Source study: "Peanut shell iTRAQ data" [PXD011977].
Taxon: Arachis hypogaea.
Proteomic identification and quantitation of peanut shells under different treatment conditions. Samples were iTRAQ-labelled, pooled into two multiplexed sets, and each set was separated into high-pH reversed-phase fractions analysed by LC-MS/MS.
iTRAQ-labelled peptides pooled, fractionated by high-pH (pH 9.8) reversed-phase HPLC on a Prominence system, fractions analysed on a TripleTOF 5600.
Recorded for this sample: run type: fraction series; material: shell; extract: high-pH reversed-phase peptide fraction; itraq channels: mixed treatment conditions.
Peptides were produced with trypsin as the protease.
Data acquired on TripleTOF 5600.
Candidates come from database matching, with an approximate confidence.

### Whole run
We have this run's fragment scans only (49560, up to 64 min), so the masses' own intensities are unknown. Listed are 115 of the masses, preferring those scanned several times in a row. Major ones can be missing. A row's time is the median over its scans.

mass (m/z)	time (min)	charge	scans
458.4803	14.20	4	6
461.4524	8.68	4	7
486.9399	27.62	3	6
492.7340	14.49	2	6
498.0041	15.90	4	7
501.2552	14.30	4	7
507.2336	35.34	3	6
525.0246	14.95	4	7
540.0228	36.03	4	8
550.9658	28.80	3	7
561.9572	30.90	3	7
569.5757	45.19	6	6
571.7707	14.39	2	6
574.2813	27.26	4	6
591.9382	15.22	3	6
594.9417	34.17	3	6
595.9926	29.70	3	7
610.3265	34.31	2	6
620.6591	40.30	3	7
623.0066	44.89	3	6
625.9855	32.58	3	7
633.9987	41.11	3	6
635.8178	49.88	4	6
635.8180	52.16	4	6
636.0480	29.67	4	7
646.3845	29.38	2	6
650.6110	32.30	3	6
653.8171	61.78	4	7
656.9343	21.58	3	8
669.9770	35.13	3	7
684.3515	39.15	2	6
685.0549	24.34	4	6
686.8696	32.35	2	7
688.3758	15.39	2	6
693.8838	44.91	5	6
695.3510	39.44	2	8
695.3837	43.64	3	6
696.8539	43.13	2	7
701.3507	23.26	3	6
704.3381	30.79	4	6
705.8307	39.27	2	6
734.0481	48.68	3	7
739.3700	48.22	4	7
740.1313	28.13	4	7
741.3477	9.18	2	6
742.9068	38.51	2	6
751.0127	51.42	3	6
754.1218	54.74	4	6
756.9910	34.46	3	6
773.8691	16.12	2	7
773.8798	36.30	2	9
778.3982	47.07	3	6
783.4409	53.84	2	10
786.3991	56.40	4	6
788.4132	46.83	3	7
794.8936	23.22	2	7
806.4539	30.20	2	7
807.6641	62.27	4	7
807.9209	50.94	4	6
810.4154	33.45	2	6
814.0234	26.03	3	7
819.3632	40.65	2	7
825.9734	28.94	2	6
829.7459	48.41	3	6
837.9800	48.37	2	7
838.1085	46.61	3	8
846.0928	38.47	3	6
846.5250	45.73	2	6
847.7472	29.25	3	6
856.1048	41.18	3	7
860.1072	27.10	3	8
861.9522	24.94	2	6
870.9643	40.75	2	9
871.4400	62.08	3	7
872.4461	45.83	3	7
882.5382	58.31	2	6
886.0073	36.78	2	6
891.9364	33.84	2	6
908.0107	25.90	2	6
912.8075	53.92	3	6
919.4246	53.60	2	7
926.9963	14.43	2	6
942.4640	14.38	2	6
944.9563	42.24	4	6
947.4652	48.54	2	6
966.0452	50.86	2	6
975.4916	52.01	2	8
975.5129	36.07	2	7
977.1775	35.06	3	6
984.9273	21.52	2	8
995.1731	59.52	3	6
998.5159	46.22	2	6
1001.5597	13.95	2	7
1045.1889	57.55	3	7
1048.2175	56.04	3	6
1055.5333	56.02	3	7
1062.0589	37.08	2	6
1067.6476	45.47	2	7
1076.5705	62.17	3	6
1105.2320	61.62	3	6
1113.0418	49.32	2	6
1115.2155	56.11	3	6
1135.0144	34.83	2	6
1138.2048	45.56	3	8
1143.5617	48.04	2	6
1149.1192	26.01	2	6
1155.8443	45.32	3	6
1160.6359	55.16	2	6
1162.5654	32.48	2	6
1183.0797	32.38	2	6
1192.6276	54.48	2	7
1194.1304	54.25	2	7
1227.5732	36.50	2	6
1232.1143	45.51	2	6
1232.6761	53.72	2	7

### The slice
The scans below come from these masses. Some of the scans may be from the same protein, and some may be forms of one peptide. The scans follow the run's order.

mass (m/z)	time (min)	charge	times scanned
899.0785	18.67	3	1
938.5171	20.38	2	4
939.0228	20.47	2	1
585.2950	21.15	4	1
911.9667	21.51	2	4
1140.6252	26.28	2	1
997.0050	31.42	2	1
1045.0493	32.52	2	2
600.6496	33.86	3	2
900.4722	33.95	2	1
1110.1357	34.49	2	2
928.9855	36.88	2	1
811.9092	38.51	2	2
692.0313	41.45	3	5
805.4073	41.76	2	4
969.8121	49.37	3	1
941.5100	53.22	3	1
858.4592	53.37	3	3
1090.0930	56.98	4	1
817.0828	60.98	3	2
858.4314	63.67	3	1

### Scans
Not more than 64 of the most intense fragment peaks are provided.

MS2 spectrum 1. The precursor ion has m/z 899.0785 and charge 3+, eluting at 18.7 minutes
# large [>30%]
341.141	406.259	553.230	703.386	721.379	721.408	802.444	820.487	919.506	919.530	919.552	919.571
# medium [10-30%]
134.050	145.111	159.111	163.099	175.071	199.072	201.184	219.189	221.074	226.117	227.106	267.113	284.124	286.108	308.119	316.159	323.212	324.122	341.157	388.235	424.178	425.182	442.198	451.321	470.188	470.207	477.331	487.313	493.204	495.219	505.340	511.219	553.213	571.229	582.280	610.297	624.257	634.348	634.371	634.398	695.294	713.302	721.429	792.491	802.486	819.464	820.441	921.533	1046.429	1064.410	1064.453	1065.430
ID: (itraq8)-TVESVVPQDETAAPEGGTSVESSD
Reliability: 0.90
Source protein: VPS9 domain-containing protein (Ahy_A07g033611, A0A445C9P4)
Marked peaks: 134.050: y1; 221.074: y2; 284.124: PEG internal; 308.119: y3; 316.159: VES internal; 406.259: b1; 442.198: PEGGT internal; 470.188: PQDE internal; 477.331: a2; 487.313: b2-18; 505.340: b2; 634.371: b3; 703.386: b4-18; 721.408: b4; 792.491: a5; 802.444: b5-18; 820.487: b5; 919.530: b6; 1046.429: y11-18; 1064.453: y11

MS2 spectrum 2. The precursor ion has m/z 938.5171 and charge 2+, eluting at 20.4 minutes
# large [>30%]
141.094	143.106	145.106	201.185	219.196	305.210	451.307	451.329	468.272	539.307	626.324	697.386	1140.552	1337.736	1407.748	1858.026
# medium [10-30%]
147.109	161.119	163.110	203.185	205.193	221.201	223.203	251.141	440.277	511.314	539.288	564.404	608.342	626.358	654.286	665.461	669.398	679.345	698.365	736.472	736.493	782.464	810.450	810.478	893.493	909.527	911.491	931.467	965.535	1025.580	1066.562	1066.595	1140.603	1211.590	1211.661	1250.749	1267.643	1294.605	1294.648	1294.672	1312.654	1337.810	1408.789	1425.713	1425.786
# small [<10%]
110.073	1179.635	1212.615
ID: (itraq8)-YASALTNDATIK(itraq8)
Reliability: 0.99
Source protein: Protein SIEVE ELEMENT OCCLUSION B (DS421_19g660000, A0A6B9V9X0)
Marked peaks: 305.210: tag ion; 440.277: a1; 451.329: y1; 468.272: b1; 511.314: a2; 539.307: b2; 564.404: y2; 608.342: b3-18; 626.358: b3; 665.461: y3; 669.398: y10^2+; 679.345: b4-18; 697.386: b4; 736.493: y4; 810.478: b5; 893.493: b6-18; 911.491: b6; 965.535: y6; 1025.580: b7; 1066.595: y7; 1140.603: b8; 1211.590: b9; 1250.749: y9; 1294.648: b10-18; 1312.654: b10; 1337.736: y10; 1407.748: b11-18; 1408.789: y11; 1425.786: b11

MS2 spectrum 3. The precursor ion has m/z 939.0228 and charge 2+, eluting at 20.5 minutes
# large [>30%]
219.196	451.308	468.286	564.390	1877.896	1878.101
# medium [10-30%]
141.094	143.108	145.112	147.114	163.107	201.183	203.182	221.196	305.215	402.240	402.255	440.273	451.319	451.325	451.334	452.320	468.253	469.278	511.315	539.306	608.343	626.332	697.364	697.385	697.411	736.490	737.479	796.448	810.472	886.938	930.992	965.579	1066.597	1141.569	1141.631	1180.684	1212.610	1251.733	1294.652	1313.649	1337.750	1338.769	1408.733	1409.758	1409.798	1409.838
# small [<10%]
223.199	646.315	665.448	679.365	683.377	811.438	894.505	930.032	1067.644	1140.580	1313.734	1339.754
ID: (itraq8)-YASALTN(deam)DATIK(itraq8)
Reliability: 0.25
Alternatives: (itraq8)-YASALTNDATIK(itraq8) isolated at M+1 (prob. 0.15); none of these (prob. 0.60)
The extra dalton could be deamidation or an isotope peak.
Source protein: Protein SIEVE ELEMENT OCCLUSION B (DS421_19g660000, A0A6B9V9X0), if the peptide is right
Marked peaks (top candidate): 305.215: tag ion; 440.273: a1; 451.319: y1; 468.286: b1; 511.315: a2; 539.306: b2; 564.390: y2; 608.343: b3-18; 626.332: b3; 665.448: y3; 679.365: b4-18; 697.385: b4; 736.490: y4; 810.472: b5; 930.032: precursor-18^2+; 1141.569: b8; 1180.684: y8; 1212.610: b9; 1251.733: y9; 1313.649: b10; 1338.769: y10; 1339.754: y10 isotope; 1408.733: b11-18; 1409.758: b11-17; 1409.798: y11

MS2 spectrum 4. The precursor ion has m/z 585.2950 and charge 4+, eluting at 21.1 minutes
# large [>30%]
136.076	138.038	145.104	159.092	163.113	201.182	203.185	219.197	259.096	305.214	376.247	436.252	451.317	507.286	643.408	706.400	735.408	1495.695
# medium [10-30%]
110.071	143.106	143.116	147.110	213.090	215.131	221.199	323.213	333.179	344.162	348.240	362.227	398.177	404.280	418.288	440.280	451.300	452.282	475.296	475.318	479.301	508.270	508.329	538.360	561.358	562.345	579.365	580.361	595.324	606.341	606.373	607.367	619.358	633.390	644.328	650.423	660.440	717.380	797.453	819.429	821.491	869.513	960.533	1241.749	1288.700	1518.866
ID: (itraq8)-MAAGASSFYC(cam)IPQAGAK(itraq8)
Reliability: 0.90
Source protein: glutamate-1-semialdehyde 2,1-aminomutase (Ahy_A06g026186, A0A445CJQ6)
Marked peaks: 136.076: imm Y; 305.214: tag ion; 398.177: SFY internal; 436.252: b1; 451.317: y1; 479.301: a2; 507.286: b2; 561.358: y3-18; 562.345: y3-17; 579.365: y3; 633.390: y4-17; 650.423: y4; 706.400: b5

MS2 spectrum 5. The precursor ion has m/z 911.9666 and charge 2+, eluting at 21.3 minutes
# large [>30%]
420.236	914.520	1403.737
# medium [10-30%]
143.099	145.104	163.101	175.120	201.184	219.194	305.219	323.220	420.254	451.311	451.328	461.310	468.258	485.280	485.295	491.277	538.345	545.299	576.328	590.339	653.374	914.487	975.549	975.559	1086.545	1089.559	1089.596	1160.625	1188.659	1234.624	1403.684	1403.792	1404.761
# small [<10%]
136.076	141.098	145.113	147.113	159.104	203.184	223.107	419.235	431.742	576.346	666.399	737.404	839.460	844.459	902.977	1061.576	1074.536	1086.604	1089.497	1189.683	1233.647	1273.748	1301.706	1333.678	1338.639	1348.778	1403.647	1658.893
ID: (itraq8)-N(deam)AVFGDSSALAPGGVR
Reliability: 0.90
Source protein: Serine hydroxymethyltransferase (Ahy_B03g061764, A0A444ZRW6)
Marked peaks: 175.120: y1; 420.236: b1; 468.258: y5-17; 485.280: y5; 491.277: b2; 590.339: b3; 737.404: b4; 902.977: precursor-18^2+; 914.520: y10; 1086.545: y12; 1233.647: y13; 1338.639: b11; 1403.737: y15; 1404.761: y15 isotope

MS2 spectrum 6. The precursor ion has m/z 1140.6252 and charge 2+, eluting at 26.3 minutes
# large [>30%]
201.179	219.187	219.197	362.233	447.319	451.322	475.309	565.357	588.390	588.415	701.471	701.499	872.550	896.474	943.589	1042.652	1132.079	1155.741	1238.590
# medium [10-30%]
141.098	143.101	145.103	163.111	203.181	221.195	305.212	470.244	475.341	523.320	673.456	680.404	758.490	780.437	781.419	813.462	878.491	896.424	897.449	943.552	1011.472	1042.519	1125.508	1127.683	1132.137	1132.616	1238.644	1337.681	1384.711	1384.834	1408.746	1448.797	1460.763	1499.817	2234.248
ID: (itraq8)-GILIGNAVINDDTDNK(itraq8)
Reliability: 0.99
Source protein: Carboxypeptidase (Ahy_A03g016013, A0A445E1T5)
Marked peaks: 305.212: tag ion; 362.233: b1; 447.319: a2; 451.322: y1; 475.309: b2; 565.357: y2; 588.390: b3; 680.404: y3; 701.499: b4; 758.490: b5; 781.419: y4; 872.550: b6; 896.474: y5; 943.589: b7; 1011.472: y6; 1042.652: b8; 1125.508: y7; 1132.137: precursor-17^2+; 1155.741: b9; 1238.590: y8; 1337.681: y9; 1384.834: b11; 1408.746: y10; 1499.817: b12

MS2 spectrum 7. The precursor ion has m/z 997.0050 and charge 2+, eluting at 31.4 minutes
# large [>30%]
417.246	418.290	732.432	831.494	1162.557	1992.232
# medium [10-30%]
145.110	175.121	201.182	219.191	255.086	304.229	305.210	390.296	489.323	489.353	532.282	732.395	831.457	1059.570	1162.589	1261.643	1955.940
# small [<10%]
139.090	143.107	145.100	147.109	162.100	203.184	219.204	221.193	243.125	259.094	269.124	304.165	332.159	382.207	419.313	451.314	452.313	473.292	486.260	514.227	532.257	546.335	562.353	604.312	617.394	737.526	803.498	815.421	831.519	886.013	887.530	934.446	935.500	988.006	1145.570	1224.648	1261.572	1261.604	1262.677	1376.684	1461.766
ID: (itraq8)-IAGADVPMPYAAN(deam)LER
Reliability: 0.99
Source protein: Pyruvate dehydrogenase E1 component subunit beta (Ahy_A09g045115, A0A445BLL2)
Marked peaks: 175.121: y1; 304.165: y2; 305.210: tag ion; 332.159: PYA internal; 390.296: a1; 417.246: y3; 418.290: b1; 489.323: b2; 532.282: y4; 546.335: b3; 617.394: b4; 732.432: b5; 803.498: a6; 831.494: b6; 934.446: y8; 988.006: precursor-18^2+; 1059.570: b8; 1145.570: y10-17; 1162.557: y10; 1261.643: y11; 1376.684: y12; 1461.766: b12

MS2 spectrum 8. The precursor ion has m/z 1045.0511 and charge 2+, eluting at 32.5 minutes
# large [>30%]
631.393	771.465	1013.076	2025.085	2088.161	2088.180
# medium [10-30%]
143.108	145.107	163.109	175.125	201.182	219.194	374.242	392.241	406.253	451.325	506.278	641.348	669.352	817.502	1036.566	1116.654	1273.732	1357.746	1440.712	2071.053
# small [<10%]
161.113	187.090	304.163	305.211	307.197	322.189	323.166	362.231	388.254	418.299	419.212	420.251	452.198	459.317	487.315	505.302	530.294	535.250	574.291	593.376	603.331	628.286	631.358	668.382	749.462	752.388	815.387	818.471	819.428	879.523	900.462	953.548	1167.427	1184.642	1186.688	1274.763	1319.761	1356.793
ID: (itraq8)-SNYM(ox)SAGQISVPIVFR
Reliability: 0.99
Source protein: Pyruvate dehydrogenase E1 component subunit beta (Ahy_A09g045115, A0A445BLL2)
Marked peaks: 175.125: y1; 305.211: tag ion; 322.189: y2; 392.241: b1; 506.278: b2; 631.393: y5; 641.348: a3; 669.352: b3; 752.388: b4-64; 817.502: y7; 1036.566: precursor-17^2+; 1186.688: y11; 1273.732: y12; 1440.712: b11-18

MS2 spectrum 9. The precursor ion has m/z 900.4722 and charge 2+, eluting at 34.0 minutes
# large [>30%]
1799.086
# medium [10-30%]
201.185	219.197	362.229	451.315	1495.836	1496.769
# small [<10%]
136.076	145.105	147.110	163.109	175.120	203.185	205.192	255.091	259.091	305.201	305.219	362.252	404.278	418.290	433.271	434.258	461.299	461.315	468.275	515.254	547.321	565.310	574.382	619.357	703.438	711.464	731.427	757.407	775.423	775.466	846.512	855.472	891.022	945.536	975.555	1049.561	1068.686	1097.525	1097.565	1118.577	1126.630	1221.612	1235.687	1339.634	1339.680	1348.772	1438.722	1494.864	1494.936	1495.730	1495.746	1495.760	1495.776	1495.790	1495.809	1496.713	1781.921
ID: (itraq8)-GVLESMQSVYLNR
Reliability: 0.99
Source protein: 2-oxoadipate dioxygenase/decarboxylase (Ahy_A05g025738, A0A445D9A5)
Marked peaks: 136.076: imm Y; 175.120: y1; 362.229: b1; 461.299: b2; 565.310: y4; 574.382: b3; 703.438: b4; 1049.561: b7; 1097.525: y9; 1118.577: b8-18; 1235.687: b9; 1339.680: y11; 1438.722: y12

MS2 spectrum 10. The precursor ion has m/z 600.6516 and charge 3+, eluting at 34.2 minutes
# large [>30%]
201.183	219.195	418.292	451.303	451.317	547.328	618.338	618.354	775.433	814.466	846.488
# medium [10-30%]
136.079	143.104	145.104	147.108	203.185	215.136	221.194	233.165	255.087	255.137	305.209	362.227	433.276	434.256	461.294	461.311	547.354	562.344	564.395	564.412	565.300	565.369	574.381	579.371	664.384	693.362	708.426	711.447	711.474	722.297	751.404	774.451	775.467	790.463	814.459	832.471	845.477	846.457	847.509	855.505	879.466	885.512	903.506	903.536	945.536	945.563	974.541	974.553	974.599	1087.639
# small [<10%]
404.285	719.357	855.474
Same neutral mass as scan 9, in a different charge state and at about the same time. Recurring here: that scan's b1, b2, b3 and y4.
ID: (itraq8)-GVLESMQSVYLNR
Reliability: 0.90
Source protein: 2-oxoadipate dioxygenase/decarboxylase (Ahy_A05g025738, A0A445D9A5)
Marked peaks: 305.209: tag ion; 362.227: b1; 461.294: b2; 565.300: y4; 574.381: b3; 664.384: y5; 751.404: y6; 790.463: b5; 879.466: y7; 903.506: b6-18

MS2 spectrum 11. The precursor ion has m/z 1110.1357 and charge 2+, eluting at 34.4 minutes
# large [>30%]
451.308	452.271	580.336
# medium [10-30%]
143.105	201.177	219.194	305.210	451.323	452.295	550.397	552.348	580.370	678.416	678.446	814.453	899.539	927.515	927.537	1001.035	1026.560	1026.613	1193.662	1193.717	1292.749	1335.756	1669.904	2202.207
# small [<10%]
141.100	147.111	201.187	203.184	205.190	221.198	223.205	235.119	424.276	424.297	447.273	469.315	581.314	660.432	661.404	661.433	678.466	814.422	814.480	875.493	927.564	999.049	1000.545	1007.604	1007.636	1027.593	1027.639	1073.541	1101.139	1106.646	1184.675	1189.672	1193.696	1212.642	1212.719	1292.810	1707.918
ID: (itraq8)-FQPHLVWTLDQVK(itraq8)
Reliability: 0.99
Source protein: Sulfurtransferase (Ahy_B08g090687, A0A444Y0H7)
Marked peaks: 235.119: PH internal; 305.210: tag ion; 424.276: a1; 447.273: PHLV internal; 451.323: y1; 452.271: b1; 550.397: y2; 552.348: a2; 580.336: b2; 660.432: y3-18; 661.404: y3-17; 678.446: y3; 814.453: b4; 875.493: y12-18^2+; 899.539: a5; 927.537: b5; 1007.604: y6; 1026.613: b6; 1101.139: precursor-18^2+; 1184.675: a7; 1193.696: y7; 1212.719: b7; 1292.749: y8; 1669.904: b11

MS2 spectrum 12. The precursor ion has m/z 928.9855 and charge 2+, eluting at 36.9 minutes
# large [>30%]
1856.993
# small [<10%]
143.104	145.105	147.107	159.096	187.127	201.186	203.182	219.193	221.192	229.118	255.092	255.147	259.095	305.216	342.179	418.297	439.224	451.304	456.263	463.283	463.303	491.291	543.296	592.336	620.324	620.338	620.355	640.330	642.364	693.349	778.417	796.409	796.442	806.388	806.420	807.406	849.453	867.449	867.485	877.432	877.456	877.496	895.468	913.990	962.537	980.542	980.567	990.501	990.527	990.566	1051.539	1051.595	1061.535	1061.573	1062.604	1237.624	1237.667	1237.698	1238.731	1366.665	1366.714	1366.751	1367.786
ID: (itraq8)-WEWAIAPGVSPSPR
Reliability: 0.99
Source protein: Serine/threonine-protein phosphatase (Ahy_B03g067224, A0A445A6G8)
Marked peaks: 255.147: y2-17; 305.216: tag ion; 342.179: y3-17; 439.224: y4-17; 456.263: y4; 463.303: a1; 491.291: b1; 543.296: y5; 592.336: a2; 620.338: b2; 642.364: y6; 778.417: a3; 796.442: y8; 806.420: b3; 849.453: y9-18; 867.485: y9; 877.456: b4; 962.537: y10-18; 980.542: y10; 990.527: b5; 1051.595: y11; 1061.573: b6; 1237.667: y12; 1366.714: y13; 1856.993: precursor

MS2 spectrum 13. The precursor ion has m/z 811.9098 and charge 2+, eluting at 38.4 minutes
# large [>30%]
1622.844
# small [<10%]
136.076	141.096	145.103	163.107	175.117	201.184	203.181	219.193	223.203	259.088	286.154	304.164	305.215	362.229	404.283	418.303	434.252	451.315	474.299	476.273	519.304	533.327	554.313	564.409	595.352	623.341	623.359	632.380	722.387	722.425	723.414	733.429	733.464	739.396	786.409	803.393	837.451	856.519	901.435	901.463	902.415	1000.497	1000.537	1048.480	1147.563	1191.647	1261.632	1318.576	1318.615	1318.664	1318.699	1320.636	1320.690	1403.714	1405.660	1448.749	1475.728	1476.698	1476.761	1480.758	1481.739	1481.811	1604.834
ID: (itraq8)-GNFYDFTSLVR
Reliability: 0.99
Source protein: Vacuolar protein sorting-associated proteinB (DS421_19g640590, A0A6B9V6L0)
Marked peaks: 136.076: imm Y; 175.117: y1; 305.215: tag ion; 362.229: b1; 474.299: y4; 476.273: b2; 595.352: a3; 623.341: b3; 722.425: y6; 786.409: b4; 803.393: precursor-17^2+; 837.451: y7; 901.435: b5; 1000.497: y8; 1048.480: b6; 1147.563: y9; 1261.632: y10; 1448.749: b10; 1622.844: precursor

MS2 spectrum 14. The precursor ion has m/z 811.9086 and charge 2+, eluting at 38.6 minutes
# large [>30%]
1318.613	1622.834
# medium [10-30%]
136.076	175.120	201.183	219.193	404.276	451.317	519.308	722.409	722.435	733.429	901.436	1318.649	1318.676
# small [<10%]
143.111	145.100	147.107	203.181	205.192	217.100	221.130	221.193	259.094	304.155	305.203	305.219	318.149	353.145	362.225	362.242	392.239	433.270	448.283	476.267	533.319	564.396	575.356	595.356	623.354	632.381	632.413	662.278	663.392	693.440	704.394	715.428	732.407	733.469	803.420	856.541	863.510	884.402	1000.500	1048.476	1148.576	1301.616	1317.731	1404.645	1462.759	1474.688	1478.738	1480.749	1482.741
Same precursor as scan 13 and at about the same time. Shared peaks include scan 13's b2, b3, b5, b6, y1, y6 and y8.
ID: (itraq8)-GNFYDFTSLVR
Reliability: 0.99
Source protein: Vacuolar protein sorting-associated proteinB (DS421_19g640590, A0A6B9V6L0)
Marked peaks: 136.076: imm Y; 175.120: y1; 362.242: b1; 448.283: a2; 476.267: b2; 575.356: y5; 595.356: a3; 623.354: b3; 704.394: y6-18; 722.409: y6; 803.420: precursor-17^2+; 884.402: b5-17; 901.436: b5; 1000.500: y8; 1048.476: b6; 1622.834: precursor

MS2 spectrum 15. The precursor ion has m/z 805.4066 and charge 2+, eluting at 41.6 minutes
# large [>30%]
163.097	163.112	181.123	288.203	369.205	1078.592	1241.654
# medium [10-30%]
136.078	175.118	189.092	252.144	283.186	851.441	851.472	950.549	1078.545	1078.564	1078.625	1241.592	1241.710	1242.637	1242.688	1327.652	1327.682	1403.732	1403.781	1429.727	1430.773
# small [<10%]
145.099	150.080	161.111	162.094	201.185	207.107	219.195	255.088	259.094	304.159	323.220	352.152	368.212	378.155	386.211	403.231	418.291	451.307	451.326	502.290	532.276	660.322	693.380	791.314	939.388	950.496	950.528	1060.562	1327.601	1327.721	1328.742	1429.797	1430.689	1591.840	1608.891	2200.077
ID: none found

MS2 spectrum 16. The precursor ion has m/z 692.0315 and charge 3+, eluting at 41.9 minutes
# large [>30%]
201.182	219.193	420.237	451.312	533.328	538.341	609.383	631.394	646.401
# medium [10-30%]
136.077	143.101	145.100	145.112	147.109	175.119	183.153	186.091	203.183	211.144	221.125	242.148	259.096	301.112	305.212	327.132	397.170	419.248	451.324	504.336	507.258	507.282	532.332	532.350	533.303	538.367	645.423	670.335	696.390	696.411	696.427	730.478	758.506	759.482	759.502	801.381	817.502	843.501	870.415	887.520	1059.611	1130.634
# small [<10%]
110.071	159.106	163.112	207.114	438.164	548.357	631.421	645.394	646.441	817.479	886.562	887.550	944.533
Against scan 8, this peptide measures about 15.01 Da lighter. Shared peaks include scan 8's y1, y5 and y7.
ID: (itraq8)-SN(deam)YMSAGQISVPIVFR
Reliability: 0.85
Alternatives: none of these (prob. 0.15)
Source protein: Pyruvate dehydrogenase E1 component subunit beta (Ahy_A09g045115, A0A445BLL2)
Marked peaks: 136.077: imm Y; 175.119: y1; 305.212: tag ion; 507.282: b2; 631.394: y5; 670.335: b3; 730.478: y6; 801.381: b4; 817.502: y7; 870.415: b5-18

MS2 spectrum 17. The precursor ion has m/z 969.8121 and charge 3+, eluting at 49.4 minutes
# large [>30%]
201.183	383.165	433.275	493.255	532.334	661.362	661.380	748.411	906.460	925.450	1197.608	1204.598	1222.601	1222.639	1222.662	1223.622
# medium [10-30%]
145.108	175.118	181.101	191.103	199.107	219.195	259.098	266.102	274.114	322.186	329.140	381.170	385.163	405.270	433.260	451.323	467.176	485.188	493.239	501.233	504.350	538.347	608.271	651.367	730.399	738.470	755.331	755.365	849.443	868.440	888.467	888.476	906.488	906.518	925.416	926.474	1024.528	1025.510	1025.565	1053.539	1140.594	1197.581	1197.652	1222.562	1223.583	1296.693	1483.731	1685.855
ID: (itraq8)-QVESTGFSGVQNFPTVGLFDGNFR
Reliability: 0.99
Source protein: Uncharacterized protein (Ahy_A01g004804, A0A445EXA4)
Marked peaks: 175.118: y1; 181.101: PT-18 internal; 199.107: PT internal; 322.186: y2; 405.270: a1; 433.275: b1; 493.255: y4; 504.350: a2; 532.334: b2; 608.271: y5; 661.380: b3; 730.399: b4-18; 748.411: b4; 755.331: y6; 849.443: b5; 868.440: y7; 888.476: b6-18; 906.488: b6; 925.450: y8; 1024.528: y9; 1025.565: a7; 1053.539: b7; 1140.594: b8; 1197.608: b9; 1204.598: y11-18; 1222.639: y11; 1223.622: y11 isotope; 1296.693: b10; 1483.731: y13; 1685.855: b13

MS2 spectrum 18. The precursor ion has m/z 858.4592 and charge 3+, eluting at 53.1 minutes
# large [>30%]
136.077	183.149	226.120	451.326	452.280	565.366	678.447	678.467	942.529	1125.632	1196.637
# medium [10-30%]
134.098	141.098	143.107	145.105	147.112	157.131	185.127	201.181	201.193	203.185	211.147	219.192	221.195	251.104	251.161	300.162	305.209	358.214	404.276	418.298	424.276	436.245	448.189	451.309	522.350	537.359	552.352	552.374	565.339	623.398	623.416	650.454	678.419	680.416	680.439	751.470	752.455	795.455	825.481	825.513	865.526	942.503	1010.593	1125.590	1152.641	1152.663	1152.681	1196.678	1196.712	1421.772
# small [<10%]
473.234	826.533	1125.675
ID: (itraq8)-FLIFANDAPQPLFDGATK(itraq8)
Reliability: 0.99
Source protein: Protein SIEVE ELEMENT OCCLUSION B (DS421_19g660000, A0A6B9V9X0)
Marked peaks: 305.209: tag ion; 358.214: PLF internal; 424.276: a1; 448.189: FAND internal; 451.326: y1; 452.280: b1; 473.234: PLFD internal; 537.359: a2; 552.374: y2; 565.366: b2; 623.398: y3; 650.454: a3; 678.447: b3; 680.416: y4; 795.455: y5; 825.513: b4; 942.529: y6; 1010.593: b6; 1125.632: b7; 1152.663: y8; 1196.678: b8; 1421.772: b10

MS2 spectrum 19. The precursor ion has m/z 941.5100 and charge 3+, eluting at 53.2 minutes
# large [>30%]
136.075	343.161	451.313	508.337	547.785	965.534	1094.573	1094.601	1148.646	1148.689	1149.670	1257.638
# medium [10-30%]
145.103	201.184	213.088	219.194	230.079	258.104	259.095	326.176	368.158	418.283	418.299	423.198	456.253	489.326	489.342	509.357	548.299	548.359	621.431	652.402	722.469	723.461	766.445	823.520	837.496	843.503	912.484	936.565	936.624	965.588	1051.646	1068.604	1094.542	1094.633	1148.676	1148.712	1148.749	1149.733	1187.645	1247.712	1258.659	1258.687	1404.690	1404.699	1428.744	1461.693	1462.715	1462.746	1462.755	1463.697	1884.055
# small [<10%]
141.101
ID: (itraq8)-LAYGGAQEYFGIVPDLTTLGK(itraq8) isolated at M+1
Reliability: 0.99
Source protein: glutamate-1-semialdehyde 2,1-aminomutase (Ahy_A06g026186, A0A445CJQ6)
Marked peaks: 136.075: imm Y; 326.176: PDL internal; 368.158: YFG internal; 418.299: b1; 451.313: y1; 489.342: b2; 508.337: y2; 621.431: y3; 652.402: b3; 722.469: y4; 723.461: y4 isotope; 766.445: b5; 823.520: y5; 837.496: b6; 936.624: y6; 965.534: b7; 1051.646: y7; 1094.573: b8; 1148.676: y8; 1247.712: y9; 1257.638: b9; 1258.659: b9 isotope; 1404.699: b10; 1461.693: b11; 1462.715: b11 isotope; 1463.697: b11 2nd isotope

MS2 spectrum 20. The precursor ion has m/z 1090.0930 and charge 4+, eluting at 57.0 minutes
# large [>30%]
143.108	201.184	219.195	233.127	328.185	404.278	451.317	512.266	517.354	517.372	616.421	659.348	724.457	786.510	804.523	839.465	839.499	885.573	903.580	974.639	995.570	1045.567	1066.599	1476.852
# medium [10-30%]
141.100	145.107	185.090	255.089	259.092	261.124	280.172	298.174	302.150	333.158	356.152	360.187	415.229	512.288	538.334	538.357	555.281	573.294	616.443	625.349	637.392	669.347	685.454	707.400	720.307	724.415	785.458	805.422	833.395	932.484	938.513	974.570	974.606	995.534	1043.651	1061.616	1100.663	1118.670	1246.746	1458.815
ID: (itraq8)-VIVSTVASGQTEPYVGTSDLVLFPSIVDIAGVNSVSK(itraq8)
Reliability: 0.90
Source protein: Uncharacterized protein (Ahy_A01g004804, A0A445EXA4)
Marked peaks: 280.172: PSI-18 internal; 298.174: PSI internal; 328.185: DLV internal; 404.278: b1; 415.229: SDLV internal; 451.317: y1; 517.372: b2; 538.357: y2; 616.443: b3; 685.454: b4-18; 707.400: y4-17; 724.457: y4; 786.510: b5-18; 804.523: b5; 885.573: b6-18; 903.580: b6; 974.606: b7; 1043.651: b8-18; 1061.616: b8; 1100.663: b9-18; 1118.670: b9; 1246.746: b10; 1458.815: b12-18; 1476.852: b12

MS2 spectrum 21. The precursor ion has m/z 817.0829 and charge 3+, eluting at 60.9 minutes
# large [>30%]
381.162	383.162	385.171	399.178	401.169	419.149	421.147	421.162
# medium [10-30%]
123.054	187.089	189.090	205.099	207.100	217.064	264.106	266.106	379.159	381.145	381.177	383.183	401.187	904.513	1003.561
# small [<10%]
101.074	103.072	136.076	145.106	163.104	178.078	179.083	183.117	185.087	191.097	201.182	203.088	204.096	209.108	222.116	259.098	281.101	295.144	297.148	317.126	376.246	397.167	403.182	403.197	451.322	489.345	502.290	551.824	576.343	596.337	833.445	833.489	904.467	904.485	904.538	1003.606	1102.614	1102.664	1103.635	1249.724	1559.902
ID: (itraq8)-AISEQAVVFLQSYANSIGFT
Reliability: 0.90
Source protein: MICOS complex subunit MIC60 (Ahy_A03g011917, A0A445DS28)
Marked peaks: 101.074: imm Q; 136.076: imm Y; 376.246: b1; 489.345: b2; 576.343: b3; 833.489: b5; 904.513: b6; 1003.561: b7; 1102.664: b8; 1249.724: b9; 1559.902: b12-18

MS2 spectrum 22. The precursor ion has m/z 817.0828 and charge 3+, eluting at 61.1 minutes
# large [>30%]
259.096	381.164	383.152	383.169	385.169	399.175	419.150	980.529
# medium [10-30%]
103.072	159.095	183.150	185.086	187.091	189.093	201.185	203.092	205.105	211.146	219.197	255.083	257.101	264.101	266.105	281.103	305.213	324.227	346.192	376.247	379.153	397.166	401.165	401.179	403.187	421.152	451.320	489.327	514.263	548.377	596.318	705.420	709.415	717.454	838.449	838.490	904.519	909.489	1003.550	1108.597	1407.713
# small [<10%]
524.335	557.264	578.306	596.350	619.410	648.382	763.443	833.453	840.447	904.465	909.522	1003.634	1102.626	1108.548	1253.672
The same precursor as scan 21 and at about the same time. The peaks in common include that scan's b1, b6 and b7.
ID: (itraq8)-AISEQAVVFLQSYANSIGFT
Reliability: 0.90
Source protein: MICOS complex subunit MIC60 (Ahy_A03g011917, A0A445DS28)
Marked peaks: 305.213: tag ion; 376.247: b1; 489.327: b2; 548.377: a3; 705.420: b4; 833.453: b5; 904.519: b6; 1003.550: b7; 1102.626: b8

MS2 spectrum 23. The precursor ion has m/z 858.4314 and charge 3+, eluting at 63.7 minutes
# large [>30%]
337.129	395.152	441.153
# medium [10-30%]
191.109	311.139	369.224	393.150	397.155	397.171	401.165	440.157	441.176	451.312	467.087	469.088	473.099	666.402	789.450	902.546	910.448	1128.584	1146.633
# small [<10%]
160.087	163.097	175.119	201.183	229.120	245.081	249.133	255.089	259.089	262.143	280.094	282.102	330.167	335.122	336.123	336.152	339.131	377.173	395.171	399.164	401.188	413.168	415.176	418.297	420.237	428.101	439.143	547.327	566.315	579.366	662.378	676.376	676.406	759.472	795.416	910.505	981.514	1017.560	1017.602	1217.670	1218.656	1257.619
ID: (itraq8)-IEELLDEAVEFADESPLPPR
Reliability: 0.99
Source protein: Pyruvate dehydrogenase E1 component subunit alpha (Ahy_B02g057704, A0A445ACP5)
Marked peaks: 175.119: y1; 369.224: y3; 415.176: DEAV internal; 418.297: b1; 547.327: b2; 579.366: y5; 666.402: y6; 676.376: b3; 789.450: b4; 795.416: y7; 902.546: b5; 910.448: y8; 981.514: y9; 1017.560: b6; 1128.584: y10; 1146.633: b7; 1217.670: b8; 1218.656: b8 isotope; 1257.619: y11

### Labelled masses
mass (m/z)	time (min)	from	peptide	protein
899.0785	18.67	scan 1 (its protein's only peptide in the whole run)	(itraq8)-TVESVVPQDETAAPEGGTSVESSD	VPS9 domain-containing protein (A0A445C9P4) (rests on one peptide)
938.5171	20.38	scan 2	(itraq8)-YASALTNDATIK(itraq8)	Protein SIEVE ELEMENT OCCLUSION B (A0A6B9V9X0)
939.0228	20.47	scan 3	(itraq8)-YASALTN(deam)DATIK(itraq8) (only a guess)	Protein SIEVE ELEMENT OCCLUSION B (A0A6B9V9X0), if the peptide is right
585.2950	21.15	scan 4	(itraq8)-MAAGASSFYC(cam)IPQAGAK(itraq8)	glutamate-1-semialdehyde 2,1-aminomutase (A0A445CJQ6)
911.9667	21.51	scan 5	(itraq8)-N(deam)AVFGDSSALAPGGVR	Serine hydroxymethyltransferase (A0A444ZRW6)
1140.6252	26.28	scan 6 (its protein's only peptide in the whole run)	(itraq8)-GILIGNAVINDDTDNK(itraq8)	Carboxypeptidase (A0A445E1T5) (rests on one peptide)
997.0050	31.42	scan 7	(itraq8)-IAGADVPMPYAAN(deam)LER	Pyruvate dehydrogenase E1 component subunit beta (A0A445BLL2)
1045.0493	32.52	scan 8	(itraq8)-SNYM(ox)SAGQISVPIVFR	Pyruvate dehydrogenase E1 component subunit beta (A0A445BLL2)
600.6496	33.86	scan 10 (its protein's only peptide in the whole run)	(itraq8)-GVLESMQSVYLNR	2-oxoadipate dioxygenase/decarboxylase (A0A445D9A5) (rests on one peptide)
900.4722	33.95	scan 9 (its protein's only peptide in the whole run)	(itraq8)-GVLESMQSVYLNR	2-oxoadipate dioxygenase/decarboxylase (A0A445D9A5) (rests on one peptide)
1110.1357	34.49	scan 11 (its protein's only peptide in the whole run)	(itraq8)-FQPHLVWTLDQVK(itraq8)	Sulfurtransferase (A0A444Y0H7) (rests on one peptide)
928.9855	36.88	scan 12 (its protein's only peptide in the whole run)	(itraq8)-WEWAIAPGVSPSPR	Serine/threonine-protein phosphatase (A0A445A6G8) (rests on one peptide)
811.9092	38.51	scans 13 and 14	(itraq8)-GNFYDFTSLVR	Vacuolar protein sorting-associated proteinB (A0A6B9V6L0)
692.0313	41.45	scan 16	(itraq8)-SN(deam)YMSAGQISVPIVFR	Pyruvate dehydrogenase E1 component subunit beta (A0A445BLL2)
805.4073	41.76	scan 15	not assigned	-
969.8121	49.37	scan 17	(itraq8)-QVESTGFSGVQNFPTVGLFDGNFR	Uncharacterized protein (A0A445EXA4)
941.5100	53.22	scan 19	(itraq8)-LAYGGAQEYFGIVPDLTTLGK(itraq8) isolated at M+1	glutamate-1-semialdehyde 2,1-aminomutase (A0A445CJQ6)
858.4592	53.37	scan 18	(itraq8)-FLIFANDAPQPLFDGATK(itraq8)	Protein SIEVE ELEMENT OCCLUSION B (A0A6B9V9X0)
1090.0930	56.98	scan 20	(itraq8)-VIVSTVASGQTEPYVGTSDLVLFPSIVDIAGVNSVSK(itraq8)	Uncharacterized protein (A0A445EXA4)
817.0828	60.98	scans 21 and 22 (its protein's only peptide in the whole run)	(itraq8)-AISEQAVVFLQSYANSIGFT	MICOS complex subunit MIC60 (A0A445DS28) (rests on one peptide)
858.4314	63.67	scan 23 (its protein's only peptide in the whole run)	(itraq8)-IEELLDEAVEFADESPLPPR	Pyruvate dehydrogenase E1 component subunit alpha (A0A445ACP5) (rests on one peptide)

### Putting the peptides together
- Scans 2 and 18: 2 peptides of Protein SIEVE ELEMENT OCCLUSION B (DS421_19g660000, A0A6B9V9X0). These scans cover residues 304-321 and 502-513 of its 671 residues. Scan 3 may belong here too.
- Scans 4 and 19: 2 peptides of glutamate-1-semialdehyde 2,1-aminomutase (Ahy_A06g026186, A0A445CJQ6). These scans cover residues 1-17 and 294-314 of its 474 residues.
- Scans 7, 8 and 16: 2 peptides of Pyruvate dehydrogenase E1 component subunit beta (Ahy_A09g045115, A0A445BLL2). These scans cover residues 124-139 and 318-333 of its 360 residues.
- Scans 17 and 20: 2 peptides of Uncharacterized protein (Ahy_A01g004804, A0A445EXA4). These scans cover residues 234-270 and 676-699 of its 873 residues.